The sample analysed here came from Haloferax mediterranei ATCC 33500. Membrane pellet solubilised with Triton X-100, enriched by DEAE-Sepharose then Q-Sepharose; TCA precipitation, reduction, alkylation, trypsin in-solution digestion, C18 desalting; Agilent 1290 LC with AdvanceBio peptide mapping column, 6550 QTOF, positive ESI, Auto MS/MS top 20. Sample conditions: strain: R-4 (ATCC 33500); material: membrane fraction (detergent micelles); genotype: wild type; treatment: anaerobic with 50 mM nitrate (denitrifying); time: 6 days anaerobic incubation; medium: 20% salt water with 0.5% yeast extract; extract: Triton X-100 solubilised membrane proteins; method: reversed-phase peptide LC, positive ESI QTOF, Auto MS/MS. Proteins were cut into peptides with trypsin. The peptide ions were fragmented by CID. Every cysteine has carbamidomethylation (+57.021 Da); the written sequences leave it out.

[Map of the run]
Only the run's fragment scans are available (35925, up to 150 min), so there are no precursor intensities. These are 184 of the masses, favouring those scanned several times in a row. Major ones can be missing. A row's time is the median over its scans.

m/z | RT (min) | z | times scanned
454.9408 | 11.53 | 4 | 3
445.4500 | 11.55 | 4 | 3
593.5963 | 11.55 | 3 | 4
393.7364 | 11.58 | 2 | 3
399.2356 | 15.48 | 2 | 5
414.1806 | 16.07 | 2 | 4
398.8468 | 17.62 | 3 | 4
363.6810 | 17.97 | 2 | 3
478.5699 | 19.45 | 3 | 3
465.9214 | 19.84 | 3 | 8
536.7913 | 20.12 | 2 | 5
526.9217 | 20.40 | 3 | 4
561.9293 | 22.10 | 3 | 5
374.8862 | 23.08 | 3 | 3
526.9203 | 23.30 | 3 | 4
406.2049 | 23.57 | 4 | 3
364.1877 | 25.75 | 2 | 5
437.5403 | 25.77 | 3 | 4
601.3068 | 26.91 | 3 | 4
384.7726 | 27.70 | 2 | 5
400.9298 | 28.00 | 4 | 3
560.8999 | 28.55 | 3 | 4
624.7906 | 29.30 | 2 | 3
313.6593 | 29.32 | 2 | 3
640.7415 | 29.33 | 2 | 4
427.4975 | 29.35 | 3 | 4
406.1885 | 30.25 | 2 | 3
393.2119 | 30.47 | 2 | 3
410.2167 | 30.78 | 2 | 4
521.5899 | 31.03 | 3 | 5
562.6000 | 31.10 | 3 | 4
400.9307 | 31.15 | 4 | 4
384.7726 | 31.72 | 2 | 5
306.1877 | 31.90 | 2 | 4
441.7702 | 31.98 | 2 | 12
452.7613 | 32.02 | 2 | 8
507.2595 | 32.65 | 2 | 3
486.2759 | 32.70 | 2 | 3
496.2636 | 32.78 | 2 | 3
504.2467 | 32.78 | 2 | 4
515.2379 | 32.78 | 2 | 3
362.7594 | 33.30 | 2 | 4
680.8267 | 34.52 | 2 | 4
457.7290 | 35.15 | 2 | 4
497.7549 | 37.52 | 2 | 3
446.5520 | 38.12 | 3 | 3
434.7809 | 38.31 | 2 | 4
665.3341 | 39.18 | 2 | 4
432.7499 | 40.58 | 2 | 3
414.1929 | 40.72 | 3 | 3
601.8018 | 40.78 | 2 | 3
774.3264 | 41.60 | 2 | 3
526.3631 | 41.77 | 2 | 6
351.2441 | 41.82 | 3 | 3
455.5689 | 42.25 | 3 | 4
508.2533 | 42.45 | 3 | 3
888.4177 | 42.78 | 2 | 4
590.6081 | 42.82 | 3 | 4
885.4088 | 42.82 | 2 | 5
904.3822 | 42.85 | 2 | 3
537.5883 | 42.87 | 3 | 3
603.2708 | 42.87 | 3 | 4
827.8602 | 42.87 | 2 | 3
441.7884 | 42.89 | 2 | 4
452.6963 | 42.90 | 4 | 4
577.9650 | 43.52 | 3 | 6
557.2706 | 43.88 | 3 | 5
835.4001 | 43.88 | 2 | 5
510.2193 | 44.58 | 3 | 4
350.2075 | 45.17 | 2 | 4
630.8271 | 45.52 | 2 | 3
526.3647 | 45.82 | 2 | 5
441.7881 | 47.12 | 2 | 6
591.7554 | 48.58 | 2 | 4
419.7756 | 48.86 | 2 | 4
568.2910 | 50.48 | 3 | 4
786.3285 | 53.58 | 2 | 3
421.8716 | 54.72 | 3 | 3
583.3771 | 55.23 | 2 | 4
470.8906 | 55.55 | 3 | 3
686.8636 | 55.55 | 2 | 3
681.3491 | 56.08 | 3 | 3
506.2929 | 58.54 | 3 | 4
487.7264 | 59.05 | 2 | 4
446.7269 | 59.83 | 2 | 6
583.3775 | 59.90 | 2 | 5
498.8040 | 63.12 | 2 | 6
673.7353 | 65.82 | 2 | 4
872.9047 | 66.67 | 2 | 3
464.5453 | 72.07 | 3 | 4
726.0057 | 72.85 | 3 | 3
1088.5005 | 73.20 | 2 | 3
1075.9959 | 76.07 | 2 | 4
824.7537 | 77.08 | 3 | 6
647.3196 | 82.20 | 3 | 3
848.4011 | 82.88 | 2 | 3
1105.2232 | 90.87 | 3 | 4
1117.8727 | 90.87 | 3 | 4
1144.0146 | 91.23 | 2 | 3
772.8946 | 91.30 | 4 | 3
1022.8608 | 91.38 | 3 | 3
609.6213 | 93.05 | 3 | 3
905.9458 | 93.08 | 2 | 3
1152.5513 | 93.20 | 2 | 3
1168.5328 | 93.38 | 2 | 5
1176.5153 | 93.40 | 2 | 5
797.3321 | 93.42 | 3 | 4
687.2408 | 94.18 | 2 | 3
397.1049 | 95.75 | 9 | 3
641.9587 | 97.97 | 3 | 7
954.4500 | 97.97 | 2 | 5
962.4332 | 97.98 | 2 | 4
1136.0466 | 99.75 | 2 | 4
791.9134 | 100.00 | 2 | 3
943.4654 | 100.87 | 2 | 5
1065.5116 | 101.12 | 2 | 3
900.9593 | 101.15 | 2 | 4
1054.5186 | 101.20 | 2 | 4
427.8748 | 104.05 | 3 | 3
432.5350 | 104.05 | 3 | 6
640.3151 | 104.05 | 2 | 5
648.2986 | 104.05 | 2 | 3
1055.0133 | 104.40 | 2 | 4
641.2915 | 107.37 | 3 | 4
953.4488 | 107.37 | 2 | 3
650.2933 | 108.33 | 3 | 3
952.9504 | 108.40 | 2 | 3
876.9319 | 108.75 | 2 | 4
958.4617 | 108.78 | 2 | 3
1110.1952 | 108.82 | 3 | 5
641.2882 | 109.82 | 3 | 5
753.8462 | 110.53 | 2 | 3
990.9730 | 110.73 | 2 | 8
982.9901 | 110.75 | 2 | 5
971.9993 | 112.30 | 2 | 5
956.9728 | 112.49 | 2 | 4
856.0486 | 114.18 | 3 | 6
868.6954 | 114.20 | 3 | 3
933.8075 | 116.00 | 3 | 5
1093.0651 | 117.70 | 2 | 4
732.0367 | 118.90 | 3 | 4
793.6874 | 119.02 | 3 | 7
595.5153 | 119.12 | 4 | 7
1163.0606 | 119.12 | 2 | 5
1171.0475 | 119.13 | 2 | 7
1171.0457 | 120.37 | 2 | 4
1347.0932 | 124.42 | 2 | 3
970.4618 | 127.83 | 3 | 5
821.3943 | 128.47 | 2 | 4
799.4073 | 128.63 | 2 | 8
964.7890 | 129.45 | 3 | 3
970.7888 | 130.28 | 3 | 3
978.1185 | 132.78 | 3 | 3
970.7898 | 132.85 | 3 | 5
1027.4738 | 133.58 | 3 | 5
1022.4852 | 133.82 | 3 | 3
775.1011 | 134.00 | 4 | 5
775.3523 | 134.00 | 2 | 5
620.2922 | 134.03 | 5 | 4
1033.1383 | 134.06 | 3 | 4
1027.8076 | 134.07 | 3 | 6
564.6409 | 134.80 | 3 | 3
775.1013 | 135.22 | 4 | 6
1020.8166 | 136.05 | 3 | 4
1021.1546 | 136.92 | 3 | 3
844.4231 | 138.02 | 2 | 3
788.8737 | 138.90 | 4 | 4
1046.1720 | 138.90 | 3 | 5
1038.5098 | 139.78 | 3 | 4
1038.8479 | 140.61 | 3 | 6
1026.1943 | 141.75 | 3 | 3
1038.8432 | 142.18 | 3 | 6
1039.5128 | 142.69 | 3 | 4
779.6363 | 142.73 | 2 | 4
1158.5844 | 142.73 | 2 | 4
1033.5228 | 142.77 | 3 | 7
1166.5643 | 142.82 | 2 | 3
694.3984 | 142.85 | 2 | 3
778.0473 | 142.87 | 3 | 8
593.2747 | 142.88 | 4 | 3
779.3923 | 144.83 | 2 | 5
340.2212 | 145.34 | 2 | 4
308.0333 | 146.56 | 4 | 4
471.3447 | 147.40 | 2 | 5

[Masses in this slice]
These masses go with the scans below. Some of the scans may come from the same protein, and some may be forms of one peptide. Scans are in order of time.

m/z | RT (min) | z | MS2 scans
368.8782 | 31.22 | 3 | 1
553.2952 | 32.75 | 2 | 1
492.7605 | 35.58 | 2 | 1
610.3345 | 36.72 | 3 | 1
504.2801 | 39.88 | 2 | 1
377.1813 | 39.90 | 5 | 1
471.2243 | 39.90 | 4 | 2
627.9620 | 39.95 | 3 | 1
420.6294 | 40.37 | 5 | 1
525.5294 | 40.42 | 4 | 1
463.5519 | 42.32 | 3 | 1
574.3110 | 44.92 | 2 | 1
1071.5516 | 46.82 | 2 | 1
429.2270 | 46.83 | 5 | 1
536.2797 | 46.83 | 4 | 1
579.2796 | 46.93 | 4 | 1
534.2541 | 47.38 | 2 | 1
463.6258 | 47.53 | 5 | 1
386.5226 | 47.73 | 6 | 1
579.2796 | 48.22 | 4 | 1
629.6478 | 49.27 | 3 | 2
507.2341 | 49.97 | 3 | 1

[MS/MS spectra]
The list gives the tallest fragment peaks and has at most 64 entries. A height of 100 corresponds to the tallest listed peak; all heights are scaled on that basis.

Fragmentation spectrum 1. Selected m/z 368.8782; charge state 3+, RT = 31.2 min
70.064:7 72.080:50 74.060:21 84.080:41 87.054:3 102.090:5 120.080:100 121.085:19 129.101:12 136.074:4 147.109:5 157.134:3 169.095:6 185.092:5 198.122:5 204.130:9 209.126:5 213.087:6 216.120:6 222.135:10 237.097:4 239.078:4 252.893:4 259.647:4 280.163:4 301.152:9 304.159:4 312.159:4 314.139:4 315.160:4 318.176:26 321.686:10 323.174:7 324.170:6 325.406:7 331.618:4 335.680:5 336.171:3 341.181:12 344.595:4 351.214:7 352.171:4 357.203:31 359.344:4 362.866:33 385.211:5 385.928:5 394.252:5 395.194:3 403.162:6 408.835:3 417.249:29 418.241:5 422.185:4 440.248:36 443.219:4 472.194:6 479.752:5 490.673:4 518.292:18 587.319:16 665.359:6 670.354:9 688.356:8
Peak identities: imm(P) 70.064, imm(V) 72.080, y(1)²⁺ 74.060, imm(K-NH3) 84.080, imm(N) 87.054, imm(F) 120.080, imm(F) M+1 121.085, y(1)-H2O 129.101, int PD-CO 185.092, y(2) 204.130, y(4)²⁺ 209.126, int PD 213.087, y(5)²⁺ 259.647, y(3)-NH3 301.152, y(3) 318.176, b(3)-H2O 323.174, b(6)-H2O²⁺ 335.680, b(6)-NH3²⁺ 336.171, b(3) 341.181, prec-H2O³⁺ 362.866, b(7)-H2O²⁺ 385.211, y(4) 417.249, b(4) 440.248, b(9)²⁺ 479.752, y(5) 518.292, b(5) 587.319, y(6) 665.359, b(6)-H2O 670.354
Peptide: KPDVFTVNGK (probable)
Protein: Membrane protein (aniA, I3R6M2)

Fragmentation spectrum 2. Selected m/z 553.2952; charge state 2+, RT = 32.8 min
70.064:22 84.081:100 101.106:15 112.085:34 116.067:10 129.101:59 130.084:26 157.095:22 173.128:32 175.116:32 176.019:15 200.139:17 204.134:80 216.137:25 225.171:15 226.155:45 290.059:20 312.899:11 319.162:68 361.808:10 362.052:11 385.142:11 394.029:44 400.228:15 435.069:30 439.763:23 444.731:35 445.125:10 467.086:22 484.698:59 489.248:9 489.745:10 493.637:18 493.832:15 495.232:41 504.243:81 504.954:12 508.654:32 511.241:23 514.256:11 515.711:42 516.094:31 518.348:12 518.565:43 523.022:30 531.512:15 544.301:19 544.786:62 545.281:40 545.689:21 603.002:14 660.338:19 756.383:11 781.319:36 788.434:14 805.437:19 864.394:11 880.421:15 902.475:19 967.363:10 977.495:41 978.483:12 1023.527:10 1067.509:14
Peak identities: nothing assigned
Peptide: no confident match

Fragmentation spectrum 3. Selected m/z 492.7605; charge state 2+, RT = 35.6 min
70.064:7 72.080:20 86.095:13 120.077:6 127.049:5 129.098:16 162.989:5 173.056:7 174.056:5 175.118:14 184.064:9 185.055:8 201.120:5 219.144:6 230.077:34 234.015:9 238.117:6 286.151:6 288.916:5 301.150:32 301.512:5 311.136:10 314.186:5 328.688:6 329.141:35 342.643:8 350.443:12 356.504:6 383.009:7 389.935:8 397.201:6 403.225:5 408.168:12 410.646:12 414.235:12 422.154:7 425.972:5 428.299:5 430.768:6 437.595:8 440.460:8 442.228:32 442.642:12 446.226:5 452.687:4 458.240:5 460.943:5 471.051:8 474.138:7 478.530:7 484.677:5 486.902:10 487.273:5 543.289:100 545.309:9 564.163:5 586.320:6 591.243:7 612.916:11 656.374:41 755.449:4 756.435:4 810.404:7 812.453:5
Peak identities: imm(P) 70.064, imm(V) 72.080, imm(L/I) 86.095, b(2) 173.056, y(1) 175.118, b(3) 230.077, a(4) 301.150, b(4)-H2O 311.136, y(6)²⁺ 328.688, b(4) 329.141, a(5) 414.235, b(5) 442.228, y(5) 543.289, y(6) 656.374, y(7) 755.449, b(9) 810.404, y(8) 812.453
Peptide: DGGVIPEAAR (secure)
Protein: Membrane protein (aniA, I3R6M2)

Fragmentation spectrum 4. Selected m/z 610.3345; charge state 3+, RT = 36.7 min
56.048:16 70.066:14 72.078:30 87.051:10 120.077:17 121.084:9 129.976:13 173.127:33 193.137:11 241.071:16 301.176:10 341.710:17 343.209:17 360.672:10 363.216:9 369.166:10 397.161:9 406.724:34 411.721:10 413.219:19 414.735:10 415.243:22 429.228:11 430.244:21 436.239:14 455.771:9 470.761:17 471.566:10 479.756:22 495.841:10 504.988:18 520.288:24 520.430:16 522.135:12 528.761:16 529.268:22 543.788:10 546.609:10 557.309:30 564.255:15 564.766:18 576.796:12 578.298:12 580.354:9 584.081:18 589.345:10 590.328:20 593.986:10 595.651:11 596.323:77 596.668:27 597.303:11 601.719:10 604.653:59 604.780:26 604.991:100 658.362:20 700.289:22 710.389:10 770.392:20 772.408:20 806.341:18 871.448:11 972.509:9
Peak identities: imm(P) 70.066, imm(V) 72.078, y(5)²⁺ 301.176, y(3) 343.209, y(4)-NH3 413.219, b(7)²⁺ 429.228, y(4) 430.244, y(8)²⁺ 436.239, b(8)-H2O²⁺ 470.761, b(8)²⁺ 479.756, b(9)-H2O²⁺ 520.288, prec-NH3³⁺ 604.653, prec-NH3³⁺ M+1 604.991, y(6) 658.362, b(6) 710.389, b(14)-H2O²⁺ 770.392, y(7) 772.408, y(9) 972.509
Peptide: NRKPDVFTVNGK[+43.0058]SAPR (probable)
Protein: Membrane protein (aniA, I3R6M2)

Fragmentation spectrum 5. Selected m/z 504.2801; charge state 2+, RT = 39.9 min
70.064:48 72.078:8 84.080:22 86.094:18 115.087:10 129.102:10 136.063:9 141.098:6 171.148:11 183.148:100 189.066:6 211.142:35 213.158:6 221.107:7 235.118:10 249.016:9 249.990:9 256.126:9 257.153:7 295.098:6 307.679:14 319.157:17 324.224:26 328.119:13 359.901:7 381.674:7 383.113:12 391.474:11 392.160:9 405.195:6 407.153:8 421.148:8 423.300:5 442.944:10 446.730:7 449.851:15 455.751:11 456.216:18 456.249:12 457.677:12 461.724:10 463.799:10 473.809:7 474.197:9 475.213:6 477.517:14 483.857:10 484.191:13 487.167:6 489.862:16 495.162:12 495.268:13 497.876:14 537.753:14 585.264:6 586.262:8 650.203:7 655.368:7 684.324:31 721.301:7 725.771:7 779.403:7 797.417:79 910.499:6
Peak identities: imm(P) 70.064, imm(V) 72.078, imm(K-NH3) 84.080, imm(L/I) 86.094, y(1)-H2O 129.102, a(2) 183.148, b(2) 211.142, int IV 213.158, y(3) 319.157, b(3) 324.224, b(4) 423.300, y(8)²⁺ 455.751, y(4) 456.216, y(8)²⁺ M+1 456.249, prec-H2O²⁺ 495.268, y(5) 585.264, y(6) 684.324, y(7)-H2O 779.403, y(7) 797.417, y(8) 910.499
Peptide: PIIVEHGDK (secure)
Protein: Membrane protein (aniA, I3R6M2)

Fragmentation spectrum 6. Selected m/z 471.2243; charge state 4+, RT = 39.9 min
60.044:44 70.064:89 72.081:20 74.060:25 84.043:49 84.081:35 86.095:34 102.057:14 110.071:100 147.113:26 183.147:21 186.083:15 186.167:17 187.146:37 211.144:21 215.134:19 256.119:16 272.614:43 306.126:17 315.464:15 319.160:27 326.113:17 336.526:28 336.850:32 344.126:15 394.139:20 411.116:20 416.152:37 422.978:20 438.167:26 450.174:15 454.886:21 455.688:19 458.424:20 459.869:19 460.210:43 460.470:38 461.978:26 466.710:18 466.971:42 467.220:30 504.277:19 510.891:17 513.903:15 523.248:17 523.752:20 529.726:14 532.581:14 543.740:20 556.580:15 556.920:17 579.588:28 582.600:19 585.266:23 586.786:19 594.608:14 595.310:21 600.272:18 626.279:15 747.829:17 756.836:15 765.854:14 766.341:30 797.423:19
Peak identities: nothing assigned
Peptide: no reliable match

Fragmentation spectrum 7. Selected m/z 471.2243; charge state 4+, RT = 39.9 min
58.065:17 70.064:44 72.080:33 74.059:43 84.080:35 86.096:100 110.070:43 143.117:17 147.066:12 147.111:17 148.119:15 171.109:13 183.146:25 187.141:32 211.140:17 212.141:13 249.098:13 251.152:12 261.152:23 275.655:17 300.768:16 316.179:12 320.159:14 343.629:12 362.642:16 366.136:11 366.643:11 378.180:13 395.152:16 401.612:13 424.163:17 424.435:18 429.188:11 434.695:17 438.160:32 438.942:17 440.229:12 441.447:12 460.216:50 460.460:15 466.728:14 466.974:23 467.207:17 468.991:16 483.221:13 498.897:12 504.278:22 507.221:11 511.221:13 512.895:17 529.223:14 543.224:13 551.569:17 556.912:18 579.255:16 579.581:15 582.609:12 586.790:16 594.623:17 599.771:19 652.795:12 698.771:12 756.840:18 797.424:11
Peak identities: nothing assigned
Peptide: unknown

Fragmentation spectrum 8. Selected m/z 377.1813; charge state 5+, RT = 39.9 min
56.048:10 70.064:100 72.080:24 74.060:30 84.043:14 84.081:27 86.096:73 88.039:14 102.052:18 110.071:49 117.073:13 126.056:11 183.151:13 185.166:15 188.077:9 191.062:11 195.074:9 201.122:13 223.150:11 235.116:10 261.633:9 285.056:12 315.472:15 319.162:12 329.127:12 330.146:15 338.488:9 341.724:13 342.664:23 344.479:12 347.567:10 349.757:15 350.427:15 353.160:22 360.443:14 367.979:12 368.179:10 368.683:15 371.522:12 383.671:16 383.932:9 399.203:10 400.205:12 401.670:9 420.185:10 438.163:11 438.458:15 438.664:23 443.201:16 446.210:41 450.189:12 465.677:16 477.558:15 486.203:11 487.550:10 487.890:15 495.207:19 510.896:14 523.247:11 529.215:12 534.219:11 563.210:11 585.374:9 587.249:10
Peak identities: nothing assigned
Peptide: unknown

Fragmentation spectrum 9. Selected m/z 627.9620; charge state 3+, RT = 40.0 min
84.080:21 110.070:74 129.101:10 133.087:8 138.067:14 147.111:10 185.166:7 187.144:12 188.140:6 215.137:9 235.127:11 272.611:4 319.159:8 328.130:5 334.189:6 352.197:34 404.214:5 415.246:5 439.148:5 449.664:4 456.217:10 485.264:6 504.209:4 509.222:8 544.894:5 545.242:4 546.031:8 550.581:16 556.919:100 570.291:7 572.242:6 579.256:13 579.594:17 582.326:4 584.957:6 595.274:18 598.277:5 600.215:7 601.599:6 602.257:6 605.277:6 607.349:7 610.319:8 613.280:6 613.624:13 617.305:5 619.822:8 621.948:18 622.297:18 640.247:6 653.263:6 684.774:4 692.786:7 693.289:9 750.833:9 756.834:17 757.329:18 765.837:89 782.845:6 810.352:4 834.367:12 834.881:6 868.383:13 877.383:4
Peak identities: imm(K-NH3) 84.080, imm(H) 110.070, y(1)-H2O 129.101, y(1) 147.111, a(2) 187.144, b(2) 215.137, y(3) 319.159, b(3)-H2O 334.189, b(3) 352.197, y(4) 456.217, y(11)²⁺ 595.274, prec-H2O³⁺ 621.948, y(14)-H2O²⁺ 756.834, y(14)-NH3²⁺ 757.329, y(14)²⁺ 765.837, y(15)²⁺ 834.367, b(16)²⁺ 868.383
Peptide: TLHPEDGSPIIVEHGDK and a calcium ion in place of two protons (+37.947 Da), position not fixed by the fragments (uncertain)
Protein: Membrane protein (aniA, I3R6M2), if the peptide is right

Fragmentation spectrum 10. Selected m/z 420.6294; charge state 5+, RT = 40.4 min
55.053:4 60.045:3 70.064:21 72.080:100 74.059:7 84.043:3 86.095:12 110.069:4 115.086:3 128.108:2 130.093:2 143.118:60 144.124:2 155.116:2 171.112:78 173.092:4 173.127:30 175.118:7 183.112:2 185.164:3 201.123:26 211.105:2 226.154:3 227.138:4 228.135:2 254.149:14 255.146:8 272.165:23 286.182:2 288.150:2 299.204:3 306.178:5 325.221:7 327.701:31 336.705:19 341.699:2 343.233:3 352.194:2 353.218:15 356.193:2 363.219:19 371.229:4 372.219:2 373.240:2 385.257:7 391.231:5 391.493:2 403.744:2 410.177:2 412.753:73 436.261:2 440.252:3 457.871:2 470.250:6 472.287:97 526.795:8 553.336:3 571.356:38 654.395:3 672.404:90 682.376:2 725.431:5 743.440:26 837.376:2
Peak identities: imm(S) 60.045, imm(P) 70.064, imm(V) 72.080, a(1) 74.059, imm(E-H2O) 84.043, imm(L/I) 86.095, imm(H) 110.069, y(1) 175.118, b(3) 352.194, y(6)²⁺ 356.193, y(3)-NH3 385.257, b(8)-H2O²⁺ 410.177, y(8)²⁺ 470.250, y(9)²⁺ 526.795, b(8) 837.376
Peptide: TLHPEDGSPIIVEHGDKVR (probable)
Protein: Membrane protein (aniA, I3R6M2)

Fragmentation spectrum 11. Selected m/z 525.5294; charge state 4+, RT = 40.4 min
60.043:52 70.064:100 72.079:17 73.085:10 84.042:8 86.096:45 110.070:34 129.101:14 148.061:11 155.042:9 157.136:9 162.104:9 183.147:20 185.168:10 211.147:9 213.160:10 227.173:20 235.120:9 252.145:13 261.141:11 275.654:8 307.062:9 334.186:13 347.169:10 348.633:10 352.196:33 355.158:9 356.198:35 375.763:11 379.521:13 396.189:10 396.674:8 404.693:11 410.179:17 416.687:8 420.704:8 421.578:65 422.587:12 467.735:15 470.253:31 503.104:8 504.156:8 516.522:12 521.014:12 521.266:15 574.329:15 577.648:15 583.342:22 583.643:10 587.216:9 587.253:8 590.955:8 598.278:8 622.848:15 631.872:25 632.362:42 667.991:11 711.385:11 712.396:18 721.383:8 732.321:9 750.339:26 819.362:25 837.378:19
Same neutral mass as scan 10, at another charge and at about the same time. The peaks in common include that scan's b(3), b(8), y(6)²⁺ and y(8)²⁺.
Peak identities: imm(S) 60.043, imm(P) 70.064, imm(V) 72.079, imm(L/I) 86.096, imm(H) 110.070, int IV 213.160, int II 227.173, int HP 235.120, b(3)-H2O 334.186, b(6)²⁺ 347.169, b(3) 352.196, y(6)²⁺ 356.198, b(8)-H2O²⁺ 410.179, y(11)³⁺ 421.578, y(8)²⁺ 470.253, prec-NH3⁴⁺ 521.266, y(5) 574.329, y(10)²⁺ 583.342, y(11)-H2O²⁺ 622.848, y(11)²⁺ 631.872, y(6) 711.385, b(7)-H2O 732.321, b(7) 750.339, b(8)-H2O 819.362, b(8) 837.378
Peptide: TLHPEDGSPIIVEHGDKVR (probable)
Protein: Membrane protein (aniA, I3R6M2)

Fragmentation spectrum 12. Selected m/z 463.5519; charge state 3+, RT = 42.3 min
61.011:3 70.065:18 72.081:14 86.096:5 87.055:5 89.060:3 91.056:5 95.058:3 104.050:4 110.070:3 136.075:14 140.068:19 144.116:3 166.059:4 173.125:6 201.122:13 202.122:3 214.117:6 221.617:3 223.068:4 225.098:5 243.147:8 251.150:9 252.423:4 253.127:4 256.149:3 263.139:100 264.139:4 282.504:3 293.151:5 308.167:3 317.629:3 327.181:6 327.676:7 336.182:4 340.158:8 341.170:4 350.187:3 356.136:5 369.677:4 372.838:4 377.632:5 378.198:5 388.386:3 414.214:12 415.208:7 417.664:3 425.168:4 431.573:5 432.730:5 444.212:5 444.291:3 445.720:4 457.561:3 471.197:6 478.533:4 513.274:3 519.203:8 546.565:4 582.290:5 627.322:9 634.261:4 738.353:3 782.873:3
Peak identities: imm(P) 70.065, imm(V) 72.081, imm(L/I) 86.096, imm(N) 87.055, imm(M) 104.050, imm(H) 110.070, imm(Y) 136.075, b(2) 251.150, y(2) 253.127, y(5)²⁺ 317.629, y(3) 340.158, b(6)-NH3²⁺ 341.170, int MSH 356.136, b(7)-NH3²⁺ 369.677, b(7)²⁺ 378.198, b(3) 414.214, y(4) 471.197, b(4) 513.274, b(5) 627.322, y(5) 634.261, b(7)-NH3 738.353
Peptide: LHYVNAGYMSHP (secure)
Protein: Membrane protein (aniA, I3R6M2)

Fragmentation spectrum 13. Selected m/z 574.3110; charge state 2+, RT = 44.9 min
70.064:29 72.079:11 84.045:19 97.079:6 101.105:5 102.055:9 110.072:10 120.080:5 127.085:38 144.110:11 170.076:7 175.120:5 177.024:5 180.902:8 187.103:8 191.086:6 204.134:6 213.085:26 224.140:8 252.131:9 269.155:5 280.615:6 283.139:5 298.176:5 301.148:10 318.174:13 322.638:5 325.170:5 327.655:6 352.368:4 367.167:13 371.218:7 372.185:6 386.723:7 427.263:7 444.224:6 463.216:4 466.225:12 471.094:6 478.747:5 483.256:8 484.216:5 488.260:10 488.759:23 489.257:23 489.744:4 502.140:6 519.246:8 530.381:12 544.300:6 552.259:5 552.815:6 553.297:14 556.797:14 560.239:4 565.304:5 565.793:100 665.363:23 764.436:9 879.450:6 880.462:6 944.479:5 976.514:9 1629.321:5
Against scan 1, this peptide measures about 42.99 Da heavier. Shared peaks include that scan's y(2), y(3) and y(6).
Peak identities: imm(P) 70.064, imm(V) 72.079, imm(F) 120.080, y(2) 204.134, b(2)-NH3 252.131, b(2) 269.155, y(3)-NH3 301.148, y(3) 318.174, b(3)-NH3 367.167, int TVNG 372.185, int DVFT 463.216, b(4)-NH3 466.225, b(4) 483.256, y(9)²⁺ 488.759, y(9)²⁺ M+1 489.257, prec-H2O²⁺ 565.304, prec-NH3²⁺ 565.793, y(6) 665.363, y(7) 764.436, y(8) 879.450, b(8) 944.479, y(9) 976.514
Peptide: K[+43.0058]PDVFTVNGK (uncertain) / [+43.0058]-KPDVFTVNGK (uncertain)
Protein: Membrane protein (aniA, I3R6M2)

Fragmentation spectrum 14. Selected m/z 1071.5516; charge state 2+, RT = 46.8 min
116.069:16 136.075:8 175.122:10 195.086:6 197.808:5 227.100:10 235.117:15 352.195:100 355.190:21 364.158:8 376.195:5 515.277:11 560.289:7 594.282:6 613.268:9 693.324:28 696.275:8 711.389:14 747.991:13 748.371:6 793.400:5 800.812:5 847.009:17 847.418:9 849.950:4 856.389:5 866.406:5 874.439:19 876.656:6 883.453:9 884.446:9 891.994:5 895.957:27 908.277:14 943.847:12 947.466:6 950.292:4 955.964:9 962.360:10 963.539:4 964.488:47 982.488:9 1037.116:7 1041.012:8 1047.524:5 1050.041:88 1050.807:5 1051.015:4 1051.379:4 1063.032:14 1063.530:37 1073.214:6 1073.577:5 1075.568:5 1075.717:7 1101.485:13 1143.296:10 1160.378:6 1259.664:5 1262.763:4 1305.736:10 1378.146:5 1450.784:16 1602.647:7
Peak identities: nothing assigned
Peptide: none found

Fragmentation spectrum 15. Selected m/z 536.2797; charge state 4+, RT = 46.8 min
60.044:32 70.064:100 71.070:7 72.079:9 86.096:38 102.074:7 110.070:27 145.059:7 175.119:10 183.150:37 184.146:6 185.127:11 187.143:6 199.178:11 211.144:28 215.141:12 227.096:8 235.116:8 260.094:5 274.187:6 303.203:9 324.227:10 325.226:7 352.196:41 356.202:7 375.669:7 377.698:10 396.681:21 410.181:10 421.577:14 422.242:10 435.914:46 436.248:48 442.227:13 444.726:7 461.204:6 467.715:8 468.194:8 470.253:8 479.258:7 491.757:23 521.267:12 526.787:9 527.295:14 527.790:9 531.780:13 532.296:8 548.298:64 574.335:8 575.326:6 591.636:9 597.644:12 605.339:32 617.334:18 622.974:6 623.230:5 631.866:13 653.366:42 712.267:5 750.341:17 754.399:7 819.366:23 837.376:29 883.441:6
Compared with scan 10, this peptide measures about 42.98 Da heavier. Recurring here: that scan's b(3), b(8) and y(1). Moved by the same mass, divided by the ion's charge: that scan's y(9)²⁺ to 548.298.
Peak identities: imm(S) 60.044, imm(P) 70.064, imm(V) 72.079, imm(L/I) 86.096, imm(H) 110.070, int GS 145.059, y(1) 175.119, int PI-CO 183.150, a(2) 187.143, int PI 211.144, b(2) 215.141, y(2) 274.187, int PII 324.227, b(3) 352.196, b(7)²⁺ 375.669, y(6)²⁺ 377.698, b(8)-H2O²⁺ 410.181, y(11)³⁺ 435.914, y(11)³⁺ M+1 436.248, y(7)²⁺ 442.227, b(9)²⁺ 467.715, int IVEH 479.258, y(8)²⁺ 491.757, prec-H2O⁴⁺ 531.780, y(9)²⁺ 548.298, y(16)³⁺ 597.644, y(5) 617.334, y(11)²⁺ 653.366, b(7) 750.341, y(6) 754.399, b(8)-H2O 819.366, b(8) 837.376, y(7) 883.441
Peptide: TLHPEDGSPIIVEHGDK[+43.0058]VR (probable)
Protein: Membrane protein (aniA, I3R6M2)

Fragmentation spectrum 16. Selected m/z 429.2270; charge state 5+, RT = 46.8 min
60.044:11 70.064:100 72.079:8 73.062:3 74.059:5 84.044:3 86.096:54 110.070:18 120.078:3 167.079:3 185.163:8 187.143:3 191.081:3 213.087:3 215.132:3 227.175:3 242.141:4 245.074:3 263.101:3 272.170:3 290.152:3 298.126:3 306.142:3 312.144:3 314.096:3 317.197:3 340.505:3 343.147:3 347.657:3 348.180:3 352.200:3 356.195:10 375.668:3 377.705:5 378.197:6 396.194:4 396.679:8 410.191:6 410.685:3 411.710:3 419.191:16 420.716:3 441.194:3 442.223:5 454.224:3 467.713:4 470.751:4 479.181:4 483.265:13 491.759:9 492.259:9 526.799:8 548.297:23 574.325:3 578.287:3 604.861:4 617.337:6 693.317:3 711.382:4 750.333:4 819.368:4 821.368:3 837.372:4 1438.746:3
Same neutral mass as scan 15, in a different charge state and at about the same time. The peaks in common include that scan's b(7)²⁺, b(8), b(9)²⁺, y(5), y(6)²⁺, y(7)²⁺, y(8)²⁺ and y(9)²⁺.
Peak identities: imm(S) 60.044, imm(P) 70.064, imm(V) 72.079, a(1) 74.059, imm(E-H2O) 84.044, imm(L/I) 86.096, imm(H) 110.070, a(2) 187.143, int II 227.175, int ED 245.074, b(3) 352.200, b(7)²⁺ 375.668, y(6)²⁺ 377.705, b(8)-H2O²⁺ 410.191, b(8)²⁺ 419.191, y(7)²⁺ 442.223, b(9)²⁺ 467.713, y(8)²⁺ 491.759, y(8)²⁺ M+1 492.259, y(9)²⁺ 548.297, b(5) 578.287, y(5) 617.337, b(6) 693.317, b(7) 750.333, b(8)-H2O 819.368, b(8) 837.372
Peptide: TLHPEDGSPIIVEHGDK[+43.0058]VR (favoured)
Protein: Membrane protein (aniA, I3R6M2), if the peptide is right

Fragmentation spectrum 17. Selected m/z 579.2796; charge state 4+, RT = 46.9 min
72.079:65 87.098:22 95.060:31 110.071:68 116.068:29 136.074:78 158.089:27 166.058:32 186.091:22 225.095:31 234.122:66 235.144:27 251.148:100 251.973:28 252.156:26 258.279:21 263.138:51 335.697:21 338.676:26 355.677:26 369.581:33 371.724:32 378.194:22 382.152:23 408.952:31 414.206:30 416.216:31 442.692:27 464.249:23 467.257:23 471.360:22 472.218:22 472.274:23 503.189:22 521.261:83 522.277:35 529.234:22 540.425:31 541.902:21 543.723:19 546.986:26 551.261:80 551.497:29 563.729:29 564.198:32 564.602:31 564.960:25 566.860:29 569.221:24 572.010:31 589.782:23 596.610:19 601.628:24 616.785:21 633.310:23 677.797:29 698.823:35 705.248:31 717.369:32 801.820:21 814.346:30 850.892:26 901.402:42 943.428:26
Relative to scan 12, this peptide measures about 925.46 Da heavier. The peaks in common include scan 12's b(2), b(3) and b(7)²⁺.
Peak identities: imm(V) 72.079, imm(H) 110.071, imm(Y) 136.074, y(1)-NH3 158.089, b(2) 251.148, y(5)²⁺ 338.676, b(7)²⁺ 378.194, b(3) 414.206, y(8)²⁺ 521.261, y(9)²⁺ 589.782, y(10)²⁺ 633.310, y(11)²⁺ 698.823, y(15)²⁺ 901.402
Peptide: LHYVNAGYMSHPMHIHNHR (probable)
Protein: Membrane protein (aniA, I3R6M2)

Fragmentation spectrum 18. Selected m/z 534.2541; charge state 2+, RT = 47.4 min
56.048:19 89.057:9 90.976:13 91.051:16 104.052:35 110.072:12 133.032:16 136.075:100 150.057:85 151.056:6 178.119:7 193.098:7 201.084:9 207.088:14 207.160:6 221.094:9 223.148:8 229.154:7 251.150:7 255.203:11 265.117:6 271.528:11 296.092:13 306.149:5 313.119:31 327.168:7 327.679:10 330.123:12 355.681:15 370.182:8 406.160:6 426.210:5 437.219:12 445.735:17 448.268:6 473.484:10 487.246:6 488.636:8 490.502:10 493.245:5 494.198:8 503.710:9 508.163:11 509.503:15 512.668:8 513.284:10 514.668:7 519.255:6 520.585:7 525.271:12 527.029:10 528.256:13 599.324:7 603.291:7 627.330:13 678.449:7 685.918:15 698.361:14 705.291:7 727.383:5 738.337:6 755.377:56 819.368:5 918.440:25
Against scan 12, this peptide measures about 321.14 Da lighter. Recurring here: that scan's b(2), b(4) and b(5). Shifted by that mass: scan 12's y(4) to 150.057 (y(1) here), y(5) to 313.119 (y(2) here).
Peak identities: imm(M) 104.052, imm(H) 110.072, imm(Y) 136.075, y(1) 150.057, b(2) 251.150, y(2) 313.119, b(4) 513.284, a(5) 599.324, b(5) 627.330, b(6) 698.361, a(7) 727.383, b(7) 755.377, b(8) 918.440
Peptide: LHYVNAGYM (secure)
Protein: Membrane protein (aniA, I3R6M2)

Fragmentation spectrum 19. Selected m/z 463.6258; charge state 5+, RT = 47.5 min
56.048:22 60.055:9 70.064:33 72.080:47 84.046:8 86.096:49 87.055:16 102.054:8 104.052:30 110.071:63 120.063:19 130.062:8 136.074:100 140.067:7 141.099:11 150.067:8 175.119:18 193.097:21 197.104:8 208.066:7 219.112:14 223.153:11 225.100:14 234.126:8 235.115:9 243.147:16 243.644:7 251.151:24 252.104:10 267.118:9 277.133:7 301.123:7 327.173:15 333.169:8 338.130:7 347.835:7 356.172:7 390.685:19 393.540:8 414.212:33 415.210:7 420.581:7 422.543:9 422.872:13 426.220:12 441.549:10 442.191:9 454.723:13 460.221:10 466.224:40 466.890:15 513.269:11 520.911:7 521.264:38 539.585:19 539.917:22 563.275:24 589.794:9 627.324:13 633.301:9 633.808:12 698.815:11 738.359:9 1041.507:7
The same neutral mass as scan 17, in a different charge state. Shared peaks include scan 17's b(2), b(3), y(8)²⁺, y(9)²⁺, y(10)²⁺ and y(11)²⁺.
Peak identities: imm(P) 70.064, imm(V) 72.080, imm(L/I) 86.096, imm(N) 87.055, imm(M) 104.052, imm(H) 110.071, imm(Y) 136.074, y(1) 175.119, int SH-CO 197.104, a(2) 223.153, int SH 225.100, b(2) 251.151, b(3) 414.212, y(10)³⁺ 422.543, y(3) 426.220, prec-NH3⁵⁺ 460.221, y(11)³⁺ 466.224, y(8)²⁺ 521.264, y(13)³⁺ 539.585, y(13)³⁺ M+1 539.917, y(4) 563.275, y(9)²⁺ 589.794, b(5) 627.324, y(10)²⁺ 633.301, y(10)²⁺ M+1 633.808, y(11)²⁺ 698.815, b(7)-NH3 738.359, y(8) 1041.507
Peptide: LHYVNAGYMSHPMHIHNHR (secure)
Protein: Membrane protein (aniA, I3R6M2)

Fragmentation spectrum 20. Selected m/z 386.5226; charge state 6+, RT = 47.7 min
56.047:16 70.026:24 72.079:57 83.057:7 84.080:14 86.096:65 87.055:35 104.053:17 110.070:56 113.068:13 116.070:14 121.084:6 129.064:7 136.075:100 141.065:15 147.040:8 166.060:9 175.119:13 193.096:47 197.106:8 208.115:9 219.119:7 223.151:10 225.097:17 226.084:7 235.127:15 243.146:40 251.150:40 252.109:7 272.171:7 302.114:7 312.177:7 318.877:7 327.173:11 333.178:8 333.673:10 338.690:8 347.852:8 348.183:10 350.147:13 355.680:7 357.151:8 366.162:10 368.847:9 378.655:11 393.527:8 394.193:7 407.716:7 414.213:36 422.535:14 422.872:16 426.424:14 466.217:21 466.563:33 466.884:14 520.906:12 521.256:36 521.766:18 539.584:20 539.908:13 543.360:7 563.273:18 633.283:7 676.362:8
Same neutral mass as scan 19, at another charge and at about the same time. Shared peaks include that scan's b(2), b(3), y(1), y(4), y(8)²⁺, y(10)³⁺, y(11)³⁺ and y(13)³⁺.
Peak identities: imm(V) 72.079, imm(L/I) 86.096, imm(N) 87.055, imm(M) 104.053, imm(H) 110.070, int AG 129.064, imm(Y) 136.075, y(1) 175.119, a(2) 223.151, int SH 225.097, b(2) 251.150, int HN 252.109, y(2) 312.177, y(5)²⁺ 338.690, int HPM 366.162, y(9)³⁺ 393.527, b(3) 414.213, y(10)³⁺ 422.535, y(10)³⁺ M+1 422.872, y(11)³⁺ 466.217, y(8)²⁺ 521.256, y(13)³⁺ 539.584, y(4) 563.273, y(5) 676.362
Peptide: LHYVNAGYMSHPMHIHNHR (secure)
Protein: Membrane protein (aniA, I3R6M2)

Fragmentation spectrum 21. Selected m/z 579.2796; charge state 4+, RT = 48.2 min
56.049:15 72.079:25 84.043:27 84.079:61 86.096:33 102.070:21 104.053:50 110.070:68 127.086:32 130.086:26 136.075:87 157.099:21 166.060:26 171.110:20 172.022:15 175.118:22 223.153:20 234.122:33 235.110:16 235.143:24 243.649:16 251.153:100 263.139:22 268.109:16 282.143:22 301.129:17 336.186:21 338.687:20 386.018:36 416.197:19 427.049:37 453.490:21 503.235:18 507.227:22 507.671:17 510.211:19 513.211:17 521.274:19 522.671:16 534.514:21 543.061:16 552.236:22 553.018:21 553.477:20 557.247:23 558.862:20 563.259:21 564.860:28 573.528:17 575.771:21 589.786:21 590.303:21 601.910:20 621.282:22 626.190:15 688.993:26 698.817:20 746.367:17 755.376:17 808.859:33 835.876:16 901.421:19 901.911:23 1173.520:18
Same precursor as scan 17. Shared peaks include that scan's b(2), y(9)²⁺, y(11)²⁺ and y(15)²⁺.
Peak identities: imm(V) 72.079, imm(L/I) 86.096, imm(M) 104.053, imm(H) 110.070, imm(Y) 136.075, y(1) 175.118, a(2) 223.153, b(2) 251.153, y(4)²⁺ 282.143, y(5)²⁺ 338.687, y(14)³⁺ 563.259, y(9)²⁺ 589.786, y(11)²⁺ 698.817, b(7) 755.376, y(13)²⁺ 808.859, y(14)-NH3²⁺ 835.876, y(15)²⁺ 901.421
Peptide: LHYVNAGYMSHPMHIHNHR (secure)
Protein: Membrane protein (aniA, I3R6M2)

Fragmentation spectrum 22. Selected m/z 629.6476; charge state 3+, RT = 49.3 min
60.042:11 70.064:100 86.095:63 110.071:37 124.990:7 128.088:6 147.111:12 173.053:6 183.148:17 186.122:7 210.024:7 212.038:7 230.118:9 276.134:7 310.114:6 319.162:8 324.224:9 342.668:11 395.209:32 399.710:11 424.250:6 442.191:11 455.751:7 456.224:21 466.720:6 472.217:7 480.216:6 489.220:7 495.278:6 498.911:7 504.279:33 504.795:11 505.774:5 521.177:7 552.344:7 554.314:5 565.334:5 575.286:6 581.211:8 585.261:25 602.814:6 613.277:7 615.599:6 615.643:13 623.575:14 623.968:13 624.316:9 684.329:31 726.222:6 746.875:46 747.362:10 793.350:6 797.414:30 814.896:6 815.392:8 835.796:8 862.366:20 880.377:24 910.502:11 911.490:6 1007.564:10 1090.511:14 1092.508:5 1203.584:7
Relative to scan 5, this peptide measures about 879.38 Da heavier. The peaks in common include that scan's y(3), y(4), y(5), y(6), y(7), y(8) and y(8)²⁺. Moved by the same mass: that scan's b(2) to 1090.511 (b(10) here), b(3) to 1203.584 (b(11) here).
Peak identities: imm(P) 70.064, imm(L/I) 86.095, imm(H) 110.071, y(1) 147.111, int HGD 310.114, y(3) 319.162, y(6)²⁺ 342.668, b(3) 395.209, y(8)²⁺ 455.751, y(4) 456.224, b(9)-H2O²⁺ 480.216, b(9)²⁺ 489.220, y(9)-H2O²⁺ 495.278, y(9)²⁺ 504.279, y(5) 585.261, prec-NH3³⁺ 623.968, y(6) 684.329, y(14)²⁺ 746.875, b(7) 793.350, y(7) 797.414, y(15)²⁺ 815.392, b(8)-H2O 862.366, b(8) 880.377, y(8) 910.502, y(9) 1007.564, b(10) 1090.511, b(11) 1203.584
Peptide: [+43.0058]-TLHPEDGSPIIVEHGDK (favoured)
Protein: Membrane protein (aniA, I3R6M2), if the peptide is right

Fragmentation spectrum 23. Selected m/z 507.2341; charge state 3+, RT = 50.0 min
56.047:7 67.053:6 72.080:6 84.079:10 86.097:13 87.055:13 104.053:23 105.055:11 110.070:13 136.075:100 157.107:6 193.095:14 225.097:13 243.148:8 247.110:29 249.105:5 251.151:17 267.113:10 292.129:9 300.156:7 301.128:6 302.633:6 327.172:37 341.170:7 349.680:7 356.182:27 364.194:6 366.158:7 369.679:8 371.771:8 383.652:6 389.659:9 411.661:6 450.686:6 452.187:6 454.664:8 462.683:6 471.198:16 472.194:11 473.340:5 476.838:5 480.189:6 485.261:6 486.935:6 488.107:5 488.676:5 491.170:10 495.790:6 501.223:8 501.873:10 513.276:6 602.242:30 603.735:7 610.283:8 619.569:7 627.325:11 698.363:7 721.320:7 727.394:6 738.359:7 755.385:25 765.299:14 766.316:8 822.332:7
Compared with scan 12, this peptide measures about 131.05 Da heavier. Recurring here: scan 12's b(2), b(4) and b(5). Moved by the same mass: that scan's y(3) to 471.198 (y(4) here), y(4) to 602.242 (y(5) here), y(5) to 765.299 (y(6) here).
Peak identities: imm(V) 72.080, imm(L/I) 86.097, imm(N) 87.055, imm(M) 104.053, imm(H) 110.070, imm(Y) 136.075, int SH 225.097, y(2) 247.110, b(2) 251.151, int AGY 292.129, int HY 301.128, b(6)-NH3²⁺ 341.170, b(6)²⁺ 349.680, y(3)-H2O 366.158, b(7)-NH3²⁺ 369.679, y(7)²⁺ 411.661, y(4) 471.198, prec-H2O³⁺ 501.223, b(4) 513.276, y(5) 602.242, b(5) 627.325, b(6) 698.363, b(7)-NH3 738.359, b(7) 755.385, y(6) 765.299, y(7) 822.332
Peptide: LHYVNAGYMSHPM (secure)
Protein: Membrane protein (aniA, I3R6M2)

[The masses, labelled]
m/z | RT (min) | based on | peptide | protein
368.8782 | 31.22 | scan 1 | KPDVFTVNGK | aniA
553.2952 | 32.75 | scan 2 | not assigned | -
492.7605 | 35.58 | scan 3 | DGGVIPEAAR | aniA
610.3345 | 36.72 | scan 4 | NRKPDVFTVNGK[+43.0058]SAPR | aniA
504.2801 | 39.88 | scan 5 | PIIVEHGDK | aniA
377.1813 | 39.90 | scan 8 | not assigned | -
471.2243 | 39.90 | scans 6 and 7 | not assigned | -
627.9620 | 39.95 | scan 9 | TLHPEDGSPIIVEHGDK plus a calcium ion in place of two protons (+37.947 Da), site not determined (only a guess) | aniA, if the peptide is right
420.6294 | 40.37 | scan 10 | TLHPEDGSPIIVEHGDKVR | aniA
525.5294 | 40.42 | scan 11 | TLHPEDGSPIIVEHGDKVR | aniA
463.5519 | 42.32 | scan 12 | LHYVNAGYMSHP | aniA
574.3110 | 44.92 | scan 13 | K[+43.0058]PDVFTVNGK (site uncertain) | aniA
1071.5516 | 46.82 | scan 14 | not assigned | -
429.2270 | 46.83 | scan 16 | TLHPEDGSPIIVEHGDK[+43.0058]VR (uncertain) | aniA, if the peptide is right
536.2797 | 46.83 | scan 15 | TLHPEDGSPIIVEHGDK[+43.0058]VR | aniA
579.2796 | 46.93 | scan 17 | LHYVNAGYMSHPMHIHNHR | aniA
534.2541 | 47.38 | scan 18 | LHYVNAGYM | aniA
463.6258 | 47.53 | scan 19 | LHYVNAGYMSHPMHIHNHR | aniA
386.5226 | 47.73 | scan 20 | LHYVNAGYMSHPMHIHNHR | aniA
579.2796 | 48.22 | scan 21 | LHYVNAGYMSHPMHIHNHR | aniA
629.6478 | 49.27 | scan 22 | [+43.0058]-TLHPEDGSPIIVEHGDK (uncertain) | aniA, if the peptide is right
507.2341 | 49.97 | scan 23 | LHYVNAGYMSHPM | aniA

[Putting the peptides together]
- Scans 1, 3, 4, 5, 10, 11, 12, 13, 15, 17, 18, 19, 20, 21 and 23: 9 peptides of Membrane protein (aniA, I3R6M2). These scans cover residues 243-296 and 303-312 of its 386 residues. Scans 9, 16 and 22 may belong here too.